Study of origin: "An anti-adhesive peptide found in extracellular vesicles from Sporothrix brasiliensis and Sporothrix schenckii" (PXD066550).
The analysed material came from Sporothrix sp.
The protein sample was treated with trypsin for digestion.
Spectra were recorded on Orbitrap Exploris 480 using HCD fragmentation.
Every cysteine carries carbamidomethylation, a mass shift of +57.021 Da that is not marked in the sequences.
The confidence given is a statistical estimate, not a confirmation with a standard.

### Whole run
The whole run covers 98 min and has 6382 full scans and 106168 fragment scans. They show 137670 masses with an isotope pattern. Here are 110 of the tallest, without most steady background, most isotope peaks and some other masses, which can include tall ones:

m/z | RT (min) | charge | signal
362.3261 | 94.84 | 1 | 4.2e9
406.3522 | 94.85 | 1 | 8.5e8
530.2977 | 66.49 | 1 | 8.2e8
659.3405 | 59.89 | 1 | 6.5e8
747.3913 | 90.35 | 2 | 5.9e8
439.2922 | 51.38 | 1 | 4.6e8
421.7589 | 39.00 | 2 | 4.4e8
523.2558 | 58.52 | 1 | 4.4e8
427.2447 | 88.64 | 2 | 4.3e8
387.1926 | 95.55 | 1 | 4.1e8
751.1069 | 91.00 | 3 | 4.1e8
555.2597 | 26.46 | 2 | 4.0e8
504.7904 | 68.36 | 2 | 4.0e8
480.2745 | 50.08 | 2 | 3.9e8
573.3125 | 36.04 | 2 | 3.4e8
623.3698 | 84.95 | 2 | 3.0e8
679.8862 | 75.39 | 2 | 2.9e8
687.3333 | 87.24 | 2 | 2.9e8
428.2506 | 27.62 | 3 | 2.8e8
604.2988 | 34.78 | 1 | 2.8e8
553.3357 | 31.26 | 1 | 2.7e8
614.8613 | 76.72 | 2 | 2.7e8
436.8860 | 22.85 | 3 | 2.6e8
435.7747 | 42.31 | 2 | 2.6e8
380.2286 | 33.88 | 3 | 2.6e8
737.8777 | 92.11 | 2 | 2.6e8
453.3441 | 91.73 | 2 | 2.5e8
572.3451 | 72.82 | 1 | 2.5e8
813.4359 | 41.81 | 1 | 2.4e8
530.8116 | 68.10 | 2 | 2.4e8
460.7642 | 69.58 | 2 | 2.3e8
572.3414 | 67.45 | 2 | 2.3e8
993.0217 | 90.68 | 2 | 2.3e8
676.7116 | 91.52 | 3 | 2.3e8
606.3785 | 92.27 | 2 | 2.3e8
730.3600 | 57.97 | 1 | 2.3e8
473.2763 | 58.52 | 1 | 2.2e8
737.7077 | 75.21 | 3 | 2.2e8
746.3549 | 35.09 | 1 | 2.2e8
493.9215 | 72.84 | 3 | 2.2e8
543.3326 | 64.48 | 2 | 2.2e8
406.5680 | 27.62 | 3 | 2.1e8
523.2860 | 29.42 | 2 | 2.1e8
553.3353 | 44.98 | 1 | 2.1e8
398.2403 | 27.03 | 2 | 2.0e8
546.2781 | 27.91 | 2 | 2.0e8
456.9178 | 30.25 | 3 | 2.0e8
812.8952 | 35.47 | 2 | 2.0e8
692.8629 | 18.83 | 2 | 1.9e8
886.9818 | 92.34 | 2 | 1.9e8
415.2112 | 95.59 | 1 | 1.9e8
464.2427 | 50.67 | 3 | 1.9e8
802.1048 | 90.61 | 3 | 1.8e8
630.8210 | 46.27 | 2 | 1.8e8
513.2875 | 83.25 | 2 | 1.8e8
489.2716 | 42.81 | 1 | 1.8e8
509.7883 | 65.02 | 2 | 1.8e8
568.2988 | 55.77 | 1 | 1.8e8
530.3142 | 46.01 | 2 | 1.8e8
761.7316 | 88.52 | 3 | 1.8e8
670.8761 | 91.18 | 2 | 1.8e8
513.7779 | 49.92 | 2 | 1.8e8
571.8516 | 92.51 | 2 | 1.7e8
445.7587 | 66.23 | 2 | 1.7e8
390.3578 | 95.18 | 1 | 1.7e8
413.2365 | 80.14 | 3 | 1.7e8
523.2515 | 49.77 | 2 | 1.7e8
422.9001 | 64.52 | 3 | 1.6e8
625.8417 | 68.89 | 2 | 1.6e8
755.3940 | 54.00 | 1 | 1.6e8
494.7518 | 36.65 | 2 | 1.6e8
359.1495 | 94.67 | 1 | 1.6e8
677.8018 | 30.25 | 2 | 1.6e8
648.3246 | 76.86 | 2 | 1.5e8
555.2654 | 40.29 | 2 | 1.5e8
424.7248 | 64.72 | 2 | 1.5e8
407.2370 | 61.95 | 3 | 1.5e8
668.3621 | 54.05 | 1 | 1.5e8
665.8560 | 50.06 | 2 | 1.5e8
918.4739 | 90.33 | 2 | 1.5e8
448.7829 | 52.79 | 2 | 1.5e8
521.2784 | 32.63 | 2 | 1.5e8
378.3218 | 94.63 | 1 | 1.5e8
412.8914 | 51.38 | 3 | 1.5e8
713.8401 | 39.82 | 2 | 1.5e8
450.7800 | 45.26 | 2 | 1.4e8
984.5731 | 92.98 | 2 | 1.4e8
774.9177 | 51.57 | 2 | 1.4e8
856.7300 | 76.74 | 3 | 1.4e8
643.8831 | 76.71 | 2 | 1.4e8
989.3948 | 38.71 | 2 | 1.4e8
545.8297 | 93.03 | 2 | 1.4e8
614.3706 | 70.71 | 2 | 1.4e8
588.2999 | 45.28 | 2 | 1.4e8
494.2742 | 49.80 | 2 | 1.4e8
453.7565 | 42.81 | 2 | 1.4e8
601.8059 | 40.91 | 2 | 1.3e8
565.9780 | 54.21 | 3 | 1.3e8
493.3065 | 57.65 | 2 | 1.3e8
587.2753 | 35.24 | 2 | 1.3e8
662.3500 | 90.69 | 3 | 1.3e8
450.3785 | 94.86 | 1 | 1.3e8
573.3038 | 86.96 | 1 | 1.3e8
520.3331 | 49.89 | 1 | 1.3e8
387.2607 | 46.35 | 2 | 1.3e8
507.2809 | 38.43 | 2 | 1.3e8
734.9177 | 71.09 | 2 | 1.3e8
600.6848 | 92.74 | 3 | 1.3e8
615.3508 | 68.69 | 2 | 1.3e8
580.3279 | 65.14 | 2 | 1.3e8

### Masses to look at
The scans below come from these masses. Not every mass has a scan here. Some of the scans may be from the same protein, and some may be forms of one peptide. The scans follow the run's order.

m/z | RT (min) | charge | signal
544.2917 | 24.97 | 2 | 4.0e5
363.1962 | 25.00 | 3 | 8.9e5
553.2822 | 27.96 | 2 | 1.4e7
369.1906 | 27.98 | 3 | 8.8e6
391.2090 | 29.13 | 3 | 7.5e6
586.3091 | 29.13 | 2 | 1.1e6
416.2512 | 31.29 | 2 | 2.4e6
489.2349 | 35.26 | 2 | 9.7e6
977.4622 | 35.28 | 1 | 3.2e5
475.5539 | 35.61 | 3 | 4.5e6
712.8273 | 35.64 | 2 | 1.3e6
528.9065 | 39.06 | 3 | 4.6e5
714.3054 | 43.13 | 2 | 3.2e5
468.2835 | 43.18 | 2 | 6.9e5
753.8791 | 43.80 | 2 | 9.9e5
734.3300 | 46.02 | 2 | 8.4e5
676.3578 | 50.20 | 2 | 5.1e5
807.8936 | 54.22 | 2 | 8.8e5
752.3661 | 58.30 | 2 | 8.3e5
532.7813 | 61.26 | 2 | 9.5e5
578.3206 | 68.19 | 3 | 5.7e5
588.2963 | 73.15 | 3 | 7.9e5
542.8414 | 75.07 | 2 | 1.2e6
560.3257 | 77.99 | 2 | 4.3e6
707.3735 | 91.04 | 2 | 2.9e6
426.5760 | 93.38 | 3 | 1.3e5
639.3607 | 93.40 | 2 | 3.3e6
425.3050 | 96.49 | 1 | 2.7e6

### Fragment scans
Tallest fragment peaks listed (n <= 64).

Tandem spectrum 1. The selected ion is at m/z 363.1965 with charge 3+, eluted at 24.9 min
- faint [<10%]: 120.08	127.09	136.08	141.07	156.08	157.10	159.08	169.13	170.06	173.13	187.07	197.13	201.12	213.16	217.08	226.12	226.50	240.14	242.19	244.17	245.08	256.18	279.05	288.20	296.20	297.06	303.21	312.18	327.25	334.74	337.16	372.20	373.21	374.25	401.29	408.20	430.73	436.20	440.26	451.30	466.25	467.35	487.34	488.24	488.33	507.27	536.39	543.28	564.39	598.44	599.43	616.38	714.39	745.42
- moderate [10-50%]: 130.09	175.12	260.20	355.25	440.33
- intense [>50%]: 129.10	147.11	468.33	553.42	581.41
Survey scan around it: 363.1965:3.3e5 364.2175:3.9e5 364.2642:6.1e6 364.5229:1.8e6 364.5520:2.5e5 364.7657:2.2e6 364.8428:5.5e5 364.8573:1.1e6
Candidate: GVADEELAKR (0.99)
Marked peaks: a2 at 129.10, b2 at 157.10, y1 at 175.12, y2 at 303.21, y6++ at 373.21, y3 at 374.25, y7++ at 430.73, y8++ at 466.25, y4 at 487.34, y9-NH3++ at 507.27, y5 at 616.38, y6 at 745.42

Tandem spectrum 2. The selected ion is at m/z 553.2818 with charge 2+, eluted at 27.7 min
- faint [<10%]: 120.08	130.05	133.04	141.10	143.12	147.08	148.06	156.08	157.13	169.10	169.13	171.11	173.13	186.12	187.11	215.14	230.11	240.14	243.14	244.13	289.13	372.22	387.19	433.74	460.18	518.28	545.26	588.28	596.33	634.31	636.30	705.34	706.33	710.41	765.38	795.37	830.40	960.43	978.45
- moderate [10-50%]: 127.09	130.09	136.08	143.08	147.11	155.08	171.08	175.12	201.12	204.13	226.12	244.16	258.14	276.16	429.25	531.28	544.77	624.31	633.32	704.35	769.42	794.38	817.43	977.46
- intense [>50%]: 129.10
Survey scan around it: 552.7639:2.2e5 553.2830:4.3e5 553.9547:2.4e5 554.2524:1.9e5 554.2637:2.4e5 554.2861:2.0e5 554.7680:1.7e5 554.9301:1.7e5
Candidate: KCLADLEEK (0.99)
Marked peaks: y1-H2O at 129.10, y1-NH3 at 130.09, Imm-C(cam) at 133.04, y1 at 147.11, y2-H2O at 258.14, y2 at 276.16, b2 at 289.13, y3-H2O at 387.19, int. CLAD at 460.18, y4 at 518.28, precursor-NH3++ at 544.77, b5 at 588.28, y5 at 633.32, y6 at 704.35, y7 at 817.43, b7 at 830.40, y8-NH3 at 960.43, y8 at 977.46

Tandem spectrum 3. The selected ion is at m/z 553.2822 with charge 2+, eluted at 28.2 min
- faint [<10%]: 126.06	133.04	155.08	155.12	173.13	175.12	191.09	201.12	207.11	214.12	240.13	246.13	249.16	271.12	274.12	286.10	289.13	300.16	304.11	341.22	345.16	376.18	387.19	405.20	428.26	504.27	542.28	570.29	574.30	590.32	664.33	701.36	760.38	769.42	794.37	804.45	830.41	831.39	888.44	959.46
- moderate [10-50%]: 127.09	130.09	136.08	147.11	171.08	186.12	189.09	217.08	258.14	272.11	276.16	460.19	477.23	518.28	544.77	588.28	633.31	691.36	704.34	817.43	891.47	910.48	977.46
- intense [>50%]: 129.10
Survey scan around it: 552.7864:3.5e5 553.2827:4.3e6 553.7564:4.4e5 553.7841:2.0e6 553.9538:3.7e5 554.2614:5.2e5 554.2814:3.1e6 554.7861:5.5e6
Same precursor as scan 2. The peaks in common include scan 2's b7, y1, y2, y4, y5, y6, y7 and y8.
Candidate: KCLADLEEK (0.99)
Marked peaks: y1-H2O at 129.10, y1-NH3 at 130.09, Imm-C(cam) at 133.04, y1 at 147.11, y2-H2O at 258.14, b2-H2O at 271.12, b2-NH3 at 272.11, y2 at 276.16, b2 at 289.13, int. LAD at 300.16, int. CLA at 345.16, y3-H2O at 387.19, y3 at 405.20, int. CLAD at 460.19, y4 at 518.28, precursor-NH3++ at 544.77, b5 at 588.28, y5 at 633.31, b6 at 701.36, y6 at 704.34, y7 at 817.43, b7 at 830.41, b8 at 959.46, y8 at 977.46

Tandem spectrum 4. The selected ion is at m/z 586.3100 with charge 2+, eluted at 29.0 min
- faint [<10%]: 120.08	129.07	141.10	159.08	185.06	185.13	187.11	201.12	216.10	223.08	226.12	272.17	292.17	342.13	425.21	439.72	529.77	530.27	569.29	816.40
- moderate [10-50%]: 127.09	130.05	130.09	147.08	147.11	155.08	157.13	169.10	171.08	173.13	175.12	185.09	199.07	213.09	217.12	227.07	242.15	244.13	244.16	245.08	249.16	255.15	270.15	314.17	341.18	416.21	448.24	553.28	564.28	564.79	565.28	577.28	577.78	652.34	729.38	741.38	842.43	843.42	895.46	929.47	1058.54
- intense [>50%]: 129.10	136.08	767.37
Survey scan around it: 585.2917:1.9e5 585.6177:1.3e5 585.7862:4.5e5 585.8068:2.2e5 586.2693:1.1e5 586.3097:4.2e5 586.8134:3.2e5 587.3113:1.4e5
Candidate: LYKDVQSYR (0.99)
Marked peaks: Imm-Y at 136.08, y1 at 175.12, a2 at 249.16, y3 at 425.21, y7-NH3++ at 439.72, y7++ at 448.24, y8++ at 529.77, y4 at 553.28, y5 at 652.34, y6 at 767.37, y7 at 895.46, y8 at 1058.54

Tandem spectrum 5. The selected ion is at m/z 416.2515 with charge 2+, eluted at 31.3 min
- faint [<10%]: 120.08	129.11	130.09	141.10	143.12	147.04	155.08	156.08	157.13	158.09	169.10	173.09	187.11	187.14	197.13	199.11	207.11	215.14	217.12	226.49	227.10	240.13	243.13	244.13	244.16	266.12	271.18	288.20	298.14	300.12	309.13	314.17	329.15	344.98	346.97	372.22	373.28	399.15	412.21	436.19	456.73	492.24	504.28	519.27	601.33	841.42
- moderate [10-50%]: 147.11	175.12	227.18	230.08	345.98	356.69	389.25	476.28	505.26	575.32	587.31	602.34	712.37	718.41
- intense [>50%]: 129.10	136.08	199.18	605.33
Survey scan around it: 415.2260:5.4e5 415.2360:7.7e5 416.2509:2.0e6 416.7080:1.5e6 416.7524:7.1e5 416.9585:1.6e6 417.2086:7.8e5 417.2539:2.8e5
Candidate: LIESTLR (0.99)
Marked peaks: Imm-R at 129.11, y1-NH3 at 158.09, y1 at 175.12, a2 at 199.18, b2 at 227.18, y2-NH3 at 271.18, y2 at 288.20, y3-NH3 at 372.22, y3 at 389.25, y4 at 476.28, y5-H2O at 587.31, y5 at 605.33, y6 at 718.41

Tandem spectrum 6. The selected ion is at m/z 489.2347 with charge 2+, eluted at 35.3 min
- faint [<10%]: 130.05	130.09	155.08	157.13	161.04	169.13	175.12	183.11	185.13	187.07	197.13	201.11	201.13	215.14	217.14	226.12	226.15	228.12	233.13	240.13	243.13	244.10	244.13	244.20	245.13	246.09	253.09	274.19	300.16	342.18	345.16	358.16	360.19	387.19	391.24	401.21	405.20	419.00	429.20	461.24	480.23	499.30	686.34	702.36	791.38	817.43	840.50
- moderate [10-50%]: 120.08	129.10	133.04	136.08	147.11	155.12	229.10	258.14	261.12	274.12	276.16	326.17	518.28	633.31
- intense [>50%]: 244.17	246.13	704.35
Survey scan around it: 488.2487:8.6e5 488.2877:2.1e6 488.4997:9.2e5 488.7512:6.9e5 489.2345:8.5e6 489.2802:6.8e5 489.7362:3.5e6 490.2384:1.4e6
Against scan 2, the neutral mass is about 128.09 Da lighter. Recurring here: scan 2's y1, y2, y4, y5, y6 and y7.
Candidate: CLADLEEK (0.99)
Marked peaks: y1-H2O at 129.10, y1-NH3 at 130.09, a1 at 133.04, y1 at 147.11, int. LA-CO at 157.13, int. LA at 185.13, int. AD at 187.07, int. LE-CO at 215.14, int. LE at 243.13, a2 at 246.13, y2-H2O at 258.14, b2 at 274.12, y2 at 276.16, int. LAD at 300.16, b3 at 345.16, int. DLE at 358.16, y3-H2O at 387.19, y3 at 405.20, int. ADLE at 429.20, precursor-H2O++ at 480.23, y4 at 518.28, y5 at 633.31, y6 at 704.35, y7 at 817.43

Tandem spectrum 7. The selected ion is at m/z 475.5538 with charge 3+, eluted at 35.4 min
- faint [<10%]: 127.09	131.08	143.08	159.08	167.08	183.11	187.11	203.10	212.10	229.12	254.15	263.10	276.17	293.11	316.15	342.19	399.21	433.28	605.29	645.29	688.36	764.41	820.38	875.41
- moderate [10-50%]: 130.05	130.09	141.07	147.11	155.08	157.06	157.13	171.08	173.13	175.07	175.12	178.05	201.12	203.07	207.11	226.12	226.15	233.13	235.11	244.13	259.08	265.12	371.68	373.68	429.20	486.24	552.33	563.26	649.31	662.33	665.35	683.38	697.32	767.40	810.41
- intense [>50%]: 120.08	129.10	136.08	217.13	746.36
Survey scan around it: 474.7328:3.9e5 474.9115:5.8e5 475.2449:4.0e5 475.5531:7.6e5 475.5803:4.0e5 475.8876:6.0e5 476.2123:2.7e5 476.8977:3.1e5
Candidate: SDLAYEPYSHSR (0.99)
Marked peaks: Imm-Y at 136.08, a2 at 175.07, y1 at 175.12, b2 at 203.07, y4-NH3++ at 235.11, b3 at 316.15, y6++ at 373.68, y3 at 399.21, y7-H2O++ at 429.20, y4 at 486.24, y5 at 649.31, y6 at 746.36, y7 at 875.41

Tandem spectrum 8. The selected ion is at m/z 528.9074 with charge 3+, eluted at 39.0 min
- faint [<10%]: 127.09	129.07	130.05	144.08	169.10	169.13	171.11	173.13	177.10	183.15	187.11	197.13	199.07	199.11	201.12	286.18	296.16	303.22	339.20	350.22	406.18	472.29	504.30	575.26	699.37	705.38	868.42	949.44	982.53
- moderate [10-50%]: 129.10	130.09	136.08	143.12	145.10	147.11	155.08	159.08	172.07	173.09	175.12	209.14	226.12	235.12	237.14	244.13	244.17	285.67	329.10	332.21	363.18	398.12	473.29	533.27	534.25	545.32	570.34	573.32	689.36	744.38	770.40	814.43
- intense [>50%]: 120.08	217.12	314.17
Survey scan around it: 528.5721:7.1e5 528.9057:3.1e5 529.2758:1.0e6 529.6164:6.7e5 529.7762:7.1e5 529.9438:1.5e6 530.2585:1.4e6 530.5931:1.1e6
Candidate: TGFEAEDECIEKR selected as M+1 (0.85)
Marked peaks: Imm-F at 120.08, b2 at 159.08, y1 at 175.12, y2 at 303.22, y5 at 705.38, y7 at 949.44

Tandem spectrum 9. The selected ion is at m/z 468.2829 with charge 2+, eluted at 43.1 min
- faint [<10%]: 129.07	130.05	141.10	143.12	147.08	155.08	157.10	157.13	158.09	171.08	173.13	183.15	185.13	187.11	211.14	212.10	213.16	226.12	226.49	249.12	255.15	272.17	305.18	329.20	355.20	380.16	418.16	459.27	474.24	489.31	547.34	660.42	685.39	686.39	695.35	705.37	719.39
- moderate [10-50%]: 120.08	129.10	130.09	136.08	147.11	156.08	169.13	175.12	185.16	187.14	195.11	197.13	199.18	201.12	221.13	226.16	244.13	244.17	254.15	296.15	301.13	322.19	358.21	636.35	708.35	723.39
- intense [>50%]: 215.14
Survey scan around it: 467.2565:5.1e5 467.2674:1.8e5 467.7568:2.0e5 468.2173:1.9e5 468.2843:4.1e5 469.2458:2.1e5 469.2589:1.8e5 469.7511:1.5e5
Candidate: VIYALTGAK (0.90)
Marked peaks: y1-H2O at 129.10, y1-NH3 at 130.09, Imm-Y at 136.08, y1 at 147.11, a2 at 185.16, y2-NH3 at 201.12, b2 at 213.16, y6-NH3++ at 272.17, b3-H2O at 358.21, precursor-H2O++ at 459.27, y5 at 489.31, y7 at 723.39

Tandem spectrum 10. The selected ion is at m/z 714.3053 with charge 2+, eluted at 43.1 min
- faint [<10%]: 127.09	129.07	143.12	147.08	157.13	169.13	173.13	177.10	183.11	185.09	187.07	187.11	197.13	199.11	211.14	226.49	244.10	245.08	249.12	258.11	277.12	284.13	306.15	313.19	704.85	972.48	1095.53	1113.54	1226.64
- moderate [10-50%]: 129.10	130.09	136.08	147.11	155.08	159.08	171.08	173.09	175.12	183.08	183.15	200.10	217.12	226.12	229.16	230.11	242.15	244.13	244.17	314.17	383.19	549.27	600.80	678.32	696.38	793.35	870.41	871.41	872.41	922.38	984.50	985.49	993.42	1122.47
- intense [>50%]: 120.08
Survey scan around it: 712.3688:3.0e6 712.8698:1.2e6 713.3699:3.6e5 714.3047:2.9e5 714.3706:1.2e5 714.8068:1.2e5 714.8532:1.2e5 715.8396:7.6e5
Candidate: TGFEAEDECIEK (0.99)
Marked peaks: Imm-F at 120.08, y1-H2O at 129.10, y1-NH3 at 130.09, y1 at 147.11, b2 at 159.08, b3 at 306.15, y4 at 549.27, y5 at 678.32, y6 at 793.35, y7 at 922.38, y8 at 993.42, y9 at 1122.47

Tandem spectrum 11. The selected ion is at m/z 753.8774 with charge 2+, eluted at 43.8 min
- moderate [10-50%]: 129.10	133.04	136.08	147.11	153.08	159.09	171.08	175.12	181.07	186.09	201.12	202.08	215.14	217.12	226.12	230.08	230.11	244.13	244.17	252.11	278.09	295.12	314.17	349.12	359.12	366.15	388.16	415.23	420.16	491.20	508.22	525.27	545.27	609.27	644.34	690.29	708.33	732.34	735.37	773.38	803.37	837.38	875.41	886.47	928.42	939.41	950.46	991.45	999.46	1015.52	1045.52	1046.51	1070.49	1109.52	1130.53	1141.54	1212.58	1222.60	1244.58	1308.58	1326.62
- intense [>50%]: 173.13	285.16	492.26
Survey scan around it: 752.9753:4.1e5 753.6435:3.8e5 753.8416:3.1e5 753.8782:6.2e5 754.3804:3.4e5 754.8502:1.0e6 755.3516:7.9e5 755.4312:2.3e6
Candidate: VGQLGLSM[Oxidation]TDDQVK (0.90)
Marked peaks: a2 at 129.10, y1 at 147.11, b3 at 285.16, y8-CH4SO at 875.41, y8 at 939.41, y10-CH4SO at 1045.52, y10 at 1109.52, y11 at 1222.60

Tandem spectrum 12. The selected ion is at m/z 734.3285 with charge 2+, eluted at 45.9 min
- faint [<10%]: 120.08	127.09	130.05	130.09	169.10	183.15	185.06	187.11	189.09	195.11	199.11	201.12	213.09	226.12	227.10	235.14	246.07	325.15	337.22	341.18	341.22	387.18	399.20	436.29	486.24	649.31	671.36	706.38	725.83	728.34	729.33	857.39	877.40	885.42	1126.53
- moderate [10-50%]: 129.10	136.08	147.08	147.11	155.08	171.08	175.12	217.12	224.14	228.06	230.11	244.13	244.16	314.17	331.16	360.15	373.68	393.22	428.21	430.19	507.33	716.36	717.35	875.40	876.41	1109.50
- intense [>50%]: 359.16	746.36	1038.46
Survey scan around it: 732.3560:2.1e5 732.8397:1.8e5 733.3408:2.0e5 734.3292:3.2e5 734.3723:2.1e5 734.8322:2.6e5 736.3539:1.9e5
Against scan 7, this peptide measures about 43.00 Da heavier. Shared peaks include that scan's y1, y4, y5, y6, y6++ and y7. Shifted by that mass: that scan's b2 to 246.07, b3 to 359.16.
Candidate: [Carbamyl]-SDLAYEPYSHSR (0.90)
Marked peaks: Imm-Y at 136.08, y1 at 175.12, int. EP-CO at 199.11, int. EP at 227.10, b2-H2O at 228.06, b2 at 246.07, a3 at 331.16, b3 at 359.16, y6++ at 373.68, b4 at 430.19, y4 at 486.24, y5 at 649.31, y6-H2O at 728.34, y6-NH3 at 729.33, y6 at 746.36, y7-H2O at 857.39, y7 at 875.40, y8 at 1038.46, y9 at 1109.50

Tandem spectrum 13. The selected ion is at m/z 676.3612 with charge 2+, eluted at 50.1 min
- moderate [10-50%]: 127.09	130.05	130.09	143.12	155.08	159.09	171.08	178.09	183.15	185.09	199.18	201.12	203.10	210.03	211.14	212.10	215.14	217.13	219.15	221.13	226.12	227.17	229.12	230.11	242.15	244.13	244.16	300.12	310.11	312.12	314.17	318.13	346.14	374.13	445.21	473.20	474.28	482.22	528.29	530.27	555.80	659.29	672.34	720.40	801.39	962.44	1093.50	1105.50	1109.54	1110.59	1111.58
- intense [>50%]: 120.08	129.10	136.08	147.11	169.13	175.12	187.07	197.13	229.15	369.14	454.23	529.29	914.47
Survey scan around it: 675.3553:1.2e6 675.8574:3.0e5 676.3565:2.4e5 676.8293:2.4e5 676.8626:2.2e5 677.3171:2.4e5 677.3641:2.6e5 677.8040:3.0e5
Candidate: ELPPLEGQSQPR selected as M+1 (0.70)
Marked peaks: y1 at 175.12, a2 at 215.14, y6 at 672.34, y7 at 801.39, y8 at 914.47

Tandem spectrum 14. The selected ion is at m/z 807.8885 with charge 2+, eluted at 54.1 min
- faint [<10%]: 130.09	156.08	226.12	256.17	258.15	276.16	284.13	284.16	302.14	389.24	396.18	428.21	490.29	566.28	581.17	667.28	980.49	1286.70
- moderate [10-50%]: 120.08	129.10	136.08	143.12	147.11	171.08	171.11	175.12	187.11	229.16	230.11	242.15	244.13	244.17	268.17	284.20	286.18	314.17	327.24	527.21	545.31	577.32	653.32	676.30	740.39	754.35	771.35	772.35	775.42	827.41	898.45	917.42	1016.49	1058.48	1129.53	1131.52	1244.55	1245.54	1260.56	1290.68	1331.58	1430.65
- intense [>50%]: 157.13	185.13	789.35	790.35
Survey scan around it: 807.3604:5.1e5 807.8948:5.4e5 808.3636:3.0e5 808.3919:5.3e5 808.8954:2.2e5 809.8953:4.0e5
Candidate: AIVSDACASYSTLEK (0.99)
Marked peaks: y1-H2O at 129.10, y1-NH3 at 130.09, Imm-Y at 136.08, y1 at 147.11, a2 at 157.13, b2 at 185.13, y2-H2O at 258.15, y2 at 276.16, int. VSD-H2O at 284.13, b3 at 284.20, int. VSD at 302.14, y3 at 389.24, y4 at 490.29, y5 at 577.32, y6 at 740.39, y8 at 898.45, y9 at 1058.48, y10 at 1129.53, y11 at 1244.55, y12 at 1331.58, y13 at 1430.65

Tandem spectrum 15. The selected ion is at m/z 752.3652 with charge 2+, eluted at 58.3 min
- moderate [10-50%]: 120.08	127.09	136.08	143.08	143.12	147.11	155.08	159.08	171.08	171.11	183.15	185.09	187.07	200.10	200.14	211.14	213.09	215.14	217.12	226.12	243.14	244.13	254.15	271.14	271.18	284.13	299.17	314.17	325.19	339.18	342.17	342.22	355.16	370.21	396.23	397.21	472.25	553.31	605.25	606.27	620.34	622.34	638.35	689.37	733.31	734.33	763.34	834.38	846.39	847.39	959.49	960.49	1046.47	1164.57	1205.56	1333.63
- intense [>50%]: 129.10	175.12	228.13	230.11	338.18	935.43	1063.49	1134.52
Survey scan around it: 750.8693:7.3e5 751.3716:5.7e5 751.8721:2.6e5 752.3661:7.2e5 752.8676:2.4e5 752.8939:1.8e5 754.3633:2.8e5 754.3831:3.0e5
Candidate: VAGAAAQTAFYDYR (0.99)
Marked peaks: Imm-F at 120.08, Imm-Y at 136.08, int. AA at 143.08, a2 at 143.12, b2 at 171.11, y1 at 175.12, int. AQ at 200.10, a3 at 200.14, b3 at 228.13, int. QT at 230.11, int. AAQ at 271.14, a4 at 271.18, b4 at 299.17, y2 at 338.18, b5 at 370.21, y5 at 763.34, y6 at 834.38, y7 at 935.43, y8 at 1063.49, y9 at 1134.52, y10 at 1205.56, y12 at 1333.63

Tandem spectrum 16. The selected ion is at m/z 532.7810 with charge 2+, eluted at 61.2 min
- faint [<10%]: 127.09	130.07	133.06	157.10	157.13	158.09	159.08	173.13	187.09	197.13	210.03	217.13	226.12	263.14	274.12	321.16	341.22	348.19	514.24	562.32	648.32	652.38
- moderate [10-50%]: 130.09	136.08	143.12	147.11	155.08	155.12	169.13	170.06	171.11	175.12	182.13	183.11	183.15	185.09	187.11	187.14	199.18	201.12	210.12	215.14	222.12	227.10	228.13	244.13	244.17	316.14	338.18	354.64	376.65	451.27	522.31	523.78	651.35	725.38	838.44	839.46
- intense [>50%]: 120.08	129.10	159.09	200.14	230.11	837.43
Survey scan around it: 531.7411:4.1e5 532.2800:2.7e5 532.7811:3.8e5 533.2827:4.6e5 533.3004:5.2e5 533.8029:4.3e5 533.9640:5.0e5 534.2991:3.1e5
Candidate: QVWEAIYR (0.99)
Marked peaks: Imm-Y at 136.08, y1-NH3 at 158.09, Imm-W at 159.09, y1 at 175.12, a2 at 200.14, b2-H2O at 210.12, b2 at 228.13, y2-NH3 at 321.16, y2 at 338.18, y3 at 451.27, y4 at 522.31, precursor-H2O++ at 523.78, y5 at 651.35, y6 at 837.43

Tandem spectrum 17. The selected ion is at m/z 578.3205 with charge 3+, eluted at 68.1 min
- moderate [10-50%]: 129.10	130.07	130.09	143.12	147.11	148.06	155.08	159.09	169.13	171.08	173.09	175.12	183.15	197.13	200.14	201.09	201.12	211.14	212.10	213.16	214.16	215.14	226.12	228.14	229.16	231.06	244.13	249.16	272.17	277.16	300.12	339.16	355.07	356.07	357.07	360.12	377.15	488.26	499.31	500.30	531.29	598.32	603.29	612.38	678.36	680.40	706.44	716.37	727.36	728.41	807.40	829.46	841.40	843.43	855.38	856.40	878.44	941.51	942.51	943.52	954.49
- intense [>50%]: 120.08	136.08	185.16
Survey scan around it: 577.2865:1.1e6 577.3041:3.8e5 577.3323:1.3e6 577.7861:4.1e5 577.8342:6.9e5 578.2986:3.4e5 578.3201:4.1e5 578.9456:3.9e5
Candidate: QINLIGQHILN[Deamidated]QGGAR (0.60)
Marked peaks: y1 at 175.12, a2 at 214.16, b3-NH3 at 339.16, y5 at 488.26, y6 at 603.29, y7 at 716.37, y8 at 829.46

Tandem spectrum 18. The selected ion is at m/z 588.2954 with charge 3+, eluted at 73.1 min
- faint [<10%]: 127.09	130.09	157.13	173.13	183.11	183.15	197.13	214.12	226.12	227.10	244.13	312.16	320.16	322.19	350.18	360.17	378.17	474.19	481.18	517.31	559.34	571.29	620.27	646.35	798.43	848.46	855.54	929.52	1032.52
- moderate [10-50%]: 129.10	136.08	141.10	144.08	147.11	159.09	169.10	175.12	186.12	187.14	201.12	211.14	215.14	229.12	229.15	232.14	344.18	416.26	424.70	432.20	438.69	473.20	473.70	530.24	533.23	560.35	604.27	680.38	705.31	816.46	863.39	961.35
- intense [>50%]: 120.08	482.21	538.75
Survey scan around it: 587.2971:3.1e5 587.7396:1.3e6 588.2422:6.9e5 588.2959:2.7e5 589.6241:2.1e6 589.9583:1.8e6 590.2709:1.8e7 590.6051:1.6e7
Candidate: RPNLFTSLETAGEDGR (0.75)
Marked peaks: Imm-F at 120.08, y1 at 175.12, y2 at 232.14, y5 at 533.23, y6 at 604.27, y7 at 705.31, b7-H2O at 798.43, b8 at 929.52

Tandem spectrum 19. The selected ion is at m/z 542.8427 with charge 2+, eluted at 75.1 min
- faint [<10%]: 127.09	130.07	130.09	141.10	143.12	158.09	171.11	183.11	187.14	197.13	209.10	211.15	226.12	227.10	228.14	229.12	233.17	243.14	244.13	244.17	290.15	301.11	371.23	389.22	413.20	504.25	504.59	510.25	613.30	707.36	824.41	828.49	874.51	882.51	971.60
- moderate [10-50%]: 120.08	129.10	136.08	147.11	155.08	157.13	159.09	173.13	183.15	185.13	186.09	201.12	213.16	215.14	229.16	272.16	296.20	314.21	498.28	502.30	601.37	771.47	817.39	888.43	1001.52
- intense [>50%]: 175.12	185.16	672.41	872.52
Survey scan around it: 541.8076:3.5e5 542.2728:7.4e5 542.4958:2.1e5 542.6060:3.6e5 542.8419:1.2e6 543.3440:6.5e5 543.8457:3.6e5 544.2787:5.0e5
Candidate: LVTVAVLVDR (0.99)
Marked peaks: int. VA-CO at 143.12, y1-NH3 at 158.09, int. VA at 171.11, int. VT-CO at 173.13, y1 at 175.12, int. VT-H2O at 183.11, a2 at 185.16, int. VT at 201.12, b2 at 213.16, int. TVA at 272.16, y2 at 290.15, b3-H2O at 296.20, b3 at 314.21, int. VTVA at 371.23, y3 at 389.22, y4 at 502.30, y5 at 601.37, y6 at 672.41, y7 at 771.47, y8 at 872.52, y9 at 971.60

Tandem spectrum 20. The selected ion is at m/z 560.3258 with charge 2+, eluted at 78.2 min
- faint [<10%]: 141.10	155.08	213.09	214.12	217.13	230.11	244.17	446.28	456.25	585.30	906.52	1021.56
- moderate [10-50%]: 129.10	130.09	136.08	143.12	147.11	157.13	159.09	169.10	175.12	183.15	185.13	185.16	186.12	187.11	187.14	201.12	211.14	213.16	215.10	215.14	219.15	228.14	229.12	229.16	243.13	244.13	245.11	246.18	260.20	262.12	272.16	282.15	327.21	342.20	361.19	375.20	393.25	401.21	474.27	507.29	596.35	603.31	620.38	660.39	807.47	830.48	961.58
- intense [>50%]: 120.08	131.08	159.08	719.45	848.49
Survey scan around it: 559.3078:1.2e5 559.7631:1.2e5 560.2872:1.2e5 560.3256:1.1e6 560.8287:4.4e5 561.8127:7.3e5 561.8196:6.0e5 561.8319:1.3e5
Candidate: SAIEVINFVK (0.99)
Marked peaks: Imm-F at 120.08, y1-H2O at 129.10, y1-NH3 at 130.09, a2 at 131.08, y1 at 147.11, int. AI-CO at 157.13, b2 at 159.08, int. AI at 185.13, int. VI-CO at 185.16, int. EV-CO at 201.12, int. VI at 213.16, int. IE-CO at 215.14, int. IN at 228.14, int. EV at 229.12, y2-NH3 at 229.16, int. IE at 243.13, a3 at 244.17, y2 at 246.18, int. NF at 262.12, b3 at 272.16, int. VIN at 327.21, int. IEV at 342.20, int. INF at 375.20, y3 at 393.25, b4 at 401.21, int. EVIN at 456.25, int. VINF at 474.27, y4 at 507.29, y5 at 620.38, y6 at 719.45, y7-H2O at 830.48, y7 at 848.49, y8 at 961.58

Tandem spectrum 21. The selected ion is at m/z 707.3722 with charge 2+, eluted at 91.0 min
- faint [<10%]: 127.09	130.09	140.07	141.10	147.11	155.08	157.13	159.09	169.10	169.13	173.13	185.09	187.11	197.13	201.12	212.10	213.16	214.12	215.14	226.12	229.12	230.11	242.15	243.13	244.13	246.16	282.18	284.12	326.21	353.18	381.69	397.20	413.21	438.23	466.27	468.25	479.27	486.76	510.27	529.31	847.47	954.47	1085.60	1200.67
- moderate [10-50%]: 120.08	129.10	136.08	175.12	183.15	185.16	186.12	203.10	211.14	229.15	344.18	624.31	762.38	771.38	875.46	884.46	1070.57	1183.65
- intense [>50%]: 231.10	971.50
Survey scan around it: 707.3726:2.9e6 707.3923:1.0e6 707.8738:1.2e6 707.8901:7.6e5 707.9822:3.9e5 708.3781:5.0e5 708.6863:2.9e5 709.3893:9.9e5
Candidate: TELVSLFNTYAR (0.99)
Marked peaks: Imm-F at 120.08, Imm-Y at 136.08, int. VS-H2O at 169.10, int. SL-CO at 173.13, y1 at 175.12, int. LV-CO at 185.16, int. VS at 187.11, int. SL at 201.12, a2 at 203.10, int. LV at 213.16, int. EL-CO at 215.14, b2 at 231.10, int. EL at 243.13, y2 at 246.16, b3 at 344.18, y4 at 510.27, y5 at 624.31, y6 at 771.38, y7 at 884.46, y8-NH3 at 954.47, y8 at 971.50, y9 at 1070.57, y10 at 1183.65

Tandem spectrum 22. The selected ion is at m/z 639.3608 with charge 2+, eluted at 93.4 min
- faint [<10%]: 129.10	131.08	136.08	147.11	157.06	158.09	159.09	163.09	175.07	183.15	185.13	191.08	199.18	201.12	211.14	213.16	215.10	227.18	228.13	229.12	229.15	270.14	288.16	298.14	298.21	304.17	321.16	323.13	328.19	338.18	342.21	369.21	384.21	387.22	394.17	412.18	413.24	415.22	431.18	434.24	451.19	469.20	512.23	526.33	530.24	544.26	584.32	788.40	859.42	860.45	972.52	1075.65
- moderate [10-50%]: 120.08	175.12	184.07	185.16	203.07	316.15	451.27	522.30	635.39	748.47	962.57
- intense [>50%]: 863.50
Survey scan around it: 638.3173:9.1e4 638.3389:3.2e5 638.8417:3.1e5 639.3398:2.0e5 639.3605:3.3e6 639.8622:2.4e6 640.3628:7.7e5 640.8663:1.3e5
Candidate: SDLVDLLALYR (0.99)
Marked peaks: Imm-Y at 136.08, y1-NH3 at 158.09, a2 at 175.07, y1 at 175.12, int. LA at 185.13, int. LV-CO at 185.16, int. LL-CO at 199.18, int. DL-CO at 201.12, b2 at 203.07, int. LV at 213.16, int. VD at 215.10, int. LL at 227.18, int. DL at 229.12, a3 at 288.16, b3-H2O at 298.14, int. LLA at 298.21, b3 at 316.15, y2-NH3 at 321.16, int. DLV at 328.19, y2 at 338.18, a4 at 387.22, int. DLLA at 413.24, b4 at 415.22, y3-NH3 at 434.24, y3 at 451.27, b5-H2O at 512.23, y4 at 522.30, y5 at 635.39, y6 at 748.47, y7 at 863.50, y8 at 962.57, y9 at 1075.65

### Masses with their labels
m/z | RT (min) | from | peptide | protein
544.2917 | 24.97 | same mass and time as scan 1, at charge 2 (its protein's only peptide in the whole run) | GVADEELAKR | Uncharacterized protein (A0ABP0ART4) (rests on one peptide)
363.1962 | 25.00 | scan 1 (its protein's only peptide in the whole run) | GVADEELAKR | Uncharacterized protein (A0ABP0ART4) (rests on one peptide)
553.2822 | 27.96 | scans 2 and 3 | KCLADLEEK | RPS25
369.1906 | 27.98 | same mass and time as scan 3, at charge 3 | KCLADLEEK | RPS25
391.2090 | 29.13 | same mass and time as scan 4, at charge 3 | LYKDVQSYR | RPS25
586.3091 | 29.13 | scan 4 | LYKDVQSYR | RPS25
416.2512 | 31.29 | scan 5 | LIESTLR | LYS21
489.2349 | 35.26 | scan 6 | CLADLEEK | RPS25
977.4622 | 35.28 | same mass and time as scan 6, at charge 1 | CLADLEEK | RPS25
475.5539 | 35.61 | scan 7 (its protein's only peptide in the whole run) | SDLAYEPYSHSR | Integral membrane protein (A0ABP0AQS5) (rests on one peptide)
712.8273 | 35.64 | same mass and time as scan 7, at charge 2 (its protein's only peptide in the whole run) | SDLAYEPYSHSR | Integral membrane protein (A0ABP0AQS5) (rests on one peptide)
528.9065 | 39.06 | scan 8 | TGFEAEDECIEKR selected as M+1 | Endoplasmic oxidoreductin-1 (A0ABP0D2D3)
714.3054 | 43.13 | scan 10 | TGFEAEDECIEK | Endoplasmic oxidoreductin-1 (A0ABP0D2D3)
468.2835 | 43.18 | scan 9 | VIYALTGAK | AMP-dependent synthetase/ligase domain-containing protein (A0ABP0APX6)
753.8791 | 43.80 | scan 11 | VGQLGLSM[Oxidation]TDDQVK | LYS21
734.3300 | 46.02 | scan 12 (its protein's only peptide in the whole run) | [Carbamyl]-SDLAYEPYSHSR | Integral membrane protein (A0ABP0AQS5) (rests on one peptide)
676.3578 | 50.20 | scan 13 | ELPPLEGQSQPR selected as M+1 (uncertain) | AMP-dependent synthetase/ligase domain-containing protein (A0ABP0APX6), if the peptide is right
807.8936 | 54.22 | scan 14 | AIVSDACASYSTLEK | Endoplasmic oxidoreductin-1 (A0ABP0D2D3)
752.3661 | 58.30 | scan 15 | VAGAAAQTAFYDYR | AMP-dependent synthetase/ligase domain-containing protein (A0ABP0APX6)
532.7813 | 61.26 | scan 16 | QVWEAIYR | Endoplasmic oxidoreductin-1 (A0ABP0D2D3)
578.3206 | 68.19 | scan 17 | QINLIGQHILN[Deamidated]QGGAR (uncertain) | AMP-dependent synthetase/ligase domain-containing protein (A0ABP0APX6), if the peptide is right
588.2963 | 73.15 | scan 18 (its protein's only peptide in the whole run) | RPNLFTSLETAGEDGR (uncertain) | yml6, if the peptide is right (rests on one peptide)
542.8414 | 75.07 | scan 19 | LVTVAVLVDR | RPS25
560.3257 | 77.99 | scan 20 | SAIEVINFVK | LYS21
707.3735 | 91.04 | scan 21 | TELVSLFNTYAR | Endoplasmic oxidoreductin-1 (A0ABP0D2D3)
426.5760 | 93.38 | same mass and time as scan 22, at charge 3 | SDLVDLLALYR | a variant or close relative of LYS21
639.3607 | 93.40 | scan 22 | SDLVDLLALYR | a variant or close relative of LYS21
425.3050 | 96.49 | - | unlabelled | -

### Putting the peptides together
- Scans 2, 3, 4, 6 and 19: 4 peptides of 40S ribosomal protein S25 (RPS25, A0ABP0CQU8, Sporothrix eucalyptigena). These scans cover residues 37-55 and 65-73 of its 96 residues.
- Scans 5, 11, 20 and 22: 4 peptides of homocitrate synthase (LYS21, A0ABP0C271, Sporothrix eucalyptigena) or of its close relatives.
- Scans 8, 10, 14, 16 and 21: 5 peptides of Endoplasmic oxidoreductin-1 (ERO1_1, A0ABP0D2D3, Sporothrix eucalyptigena). These scans cover residues 56-70, 219-226, 285-297 and 469-480 of its 631 residues.
- Scans 9 and 15: 2 peptides of AMP-dependent synthetase/ligase domain-containing protein (SEUCBS140593_000450, A0ABP0APX6, Sporothrix eucalyptigena). These scans cover residues 520-542 of its 612 residues. Scans 13 and 17 may belong here too.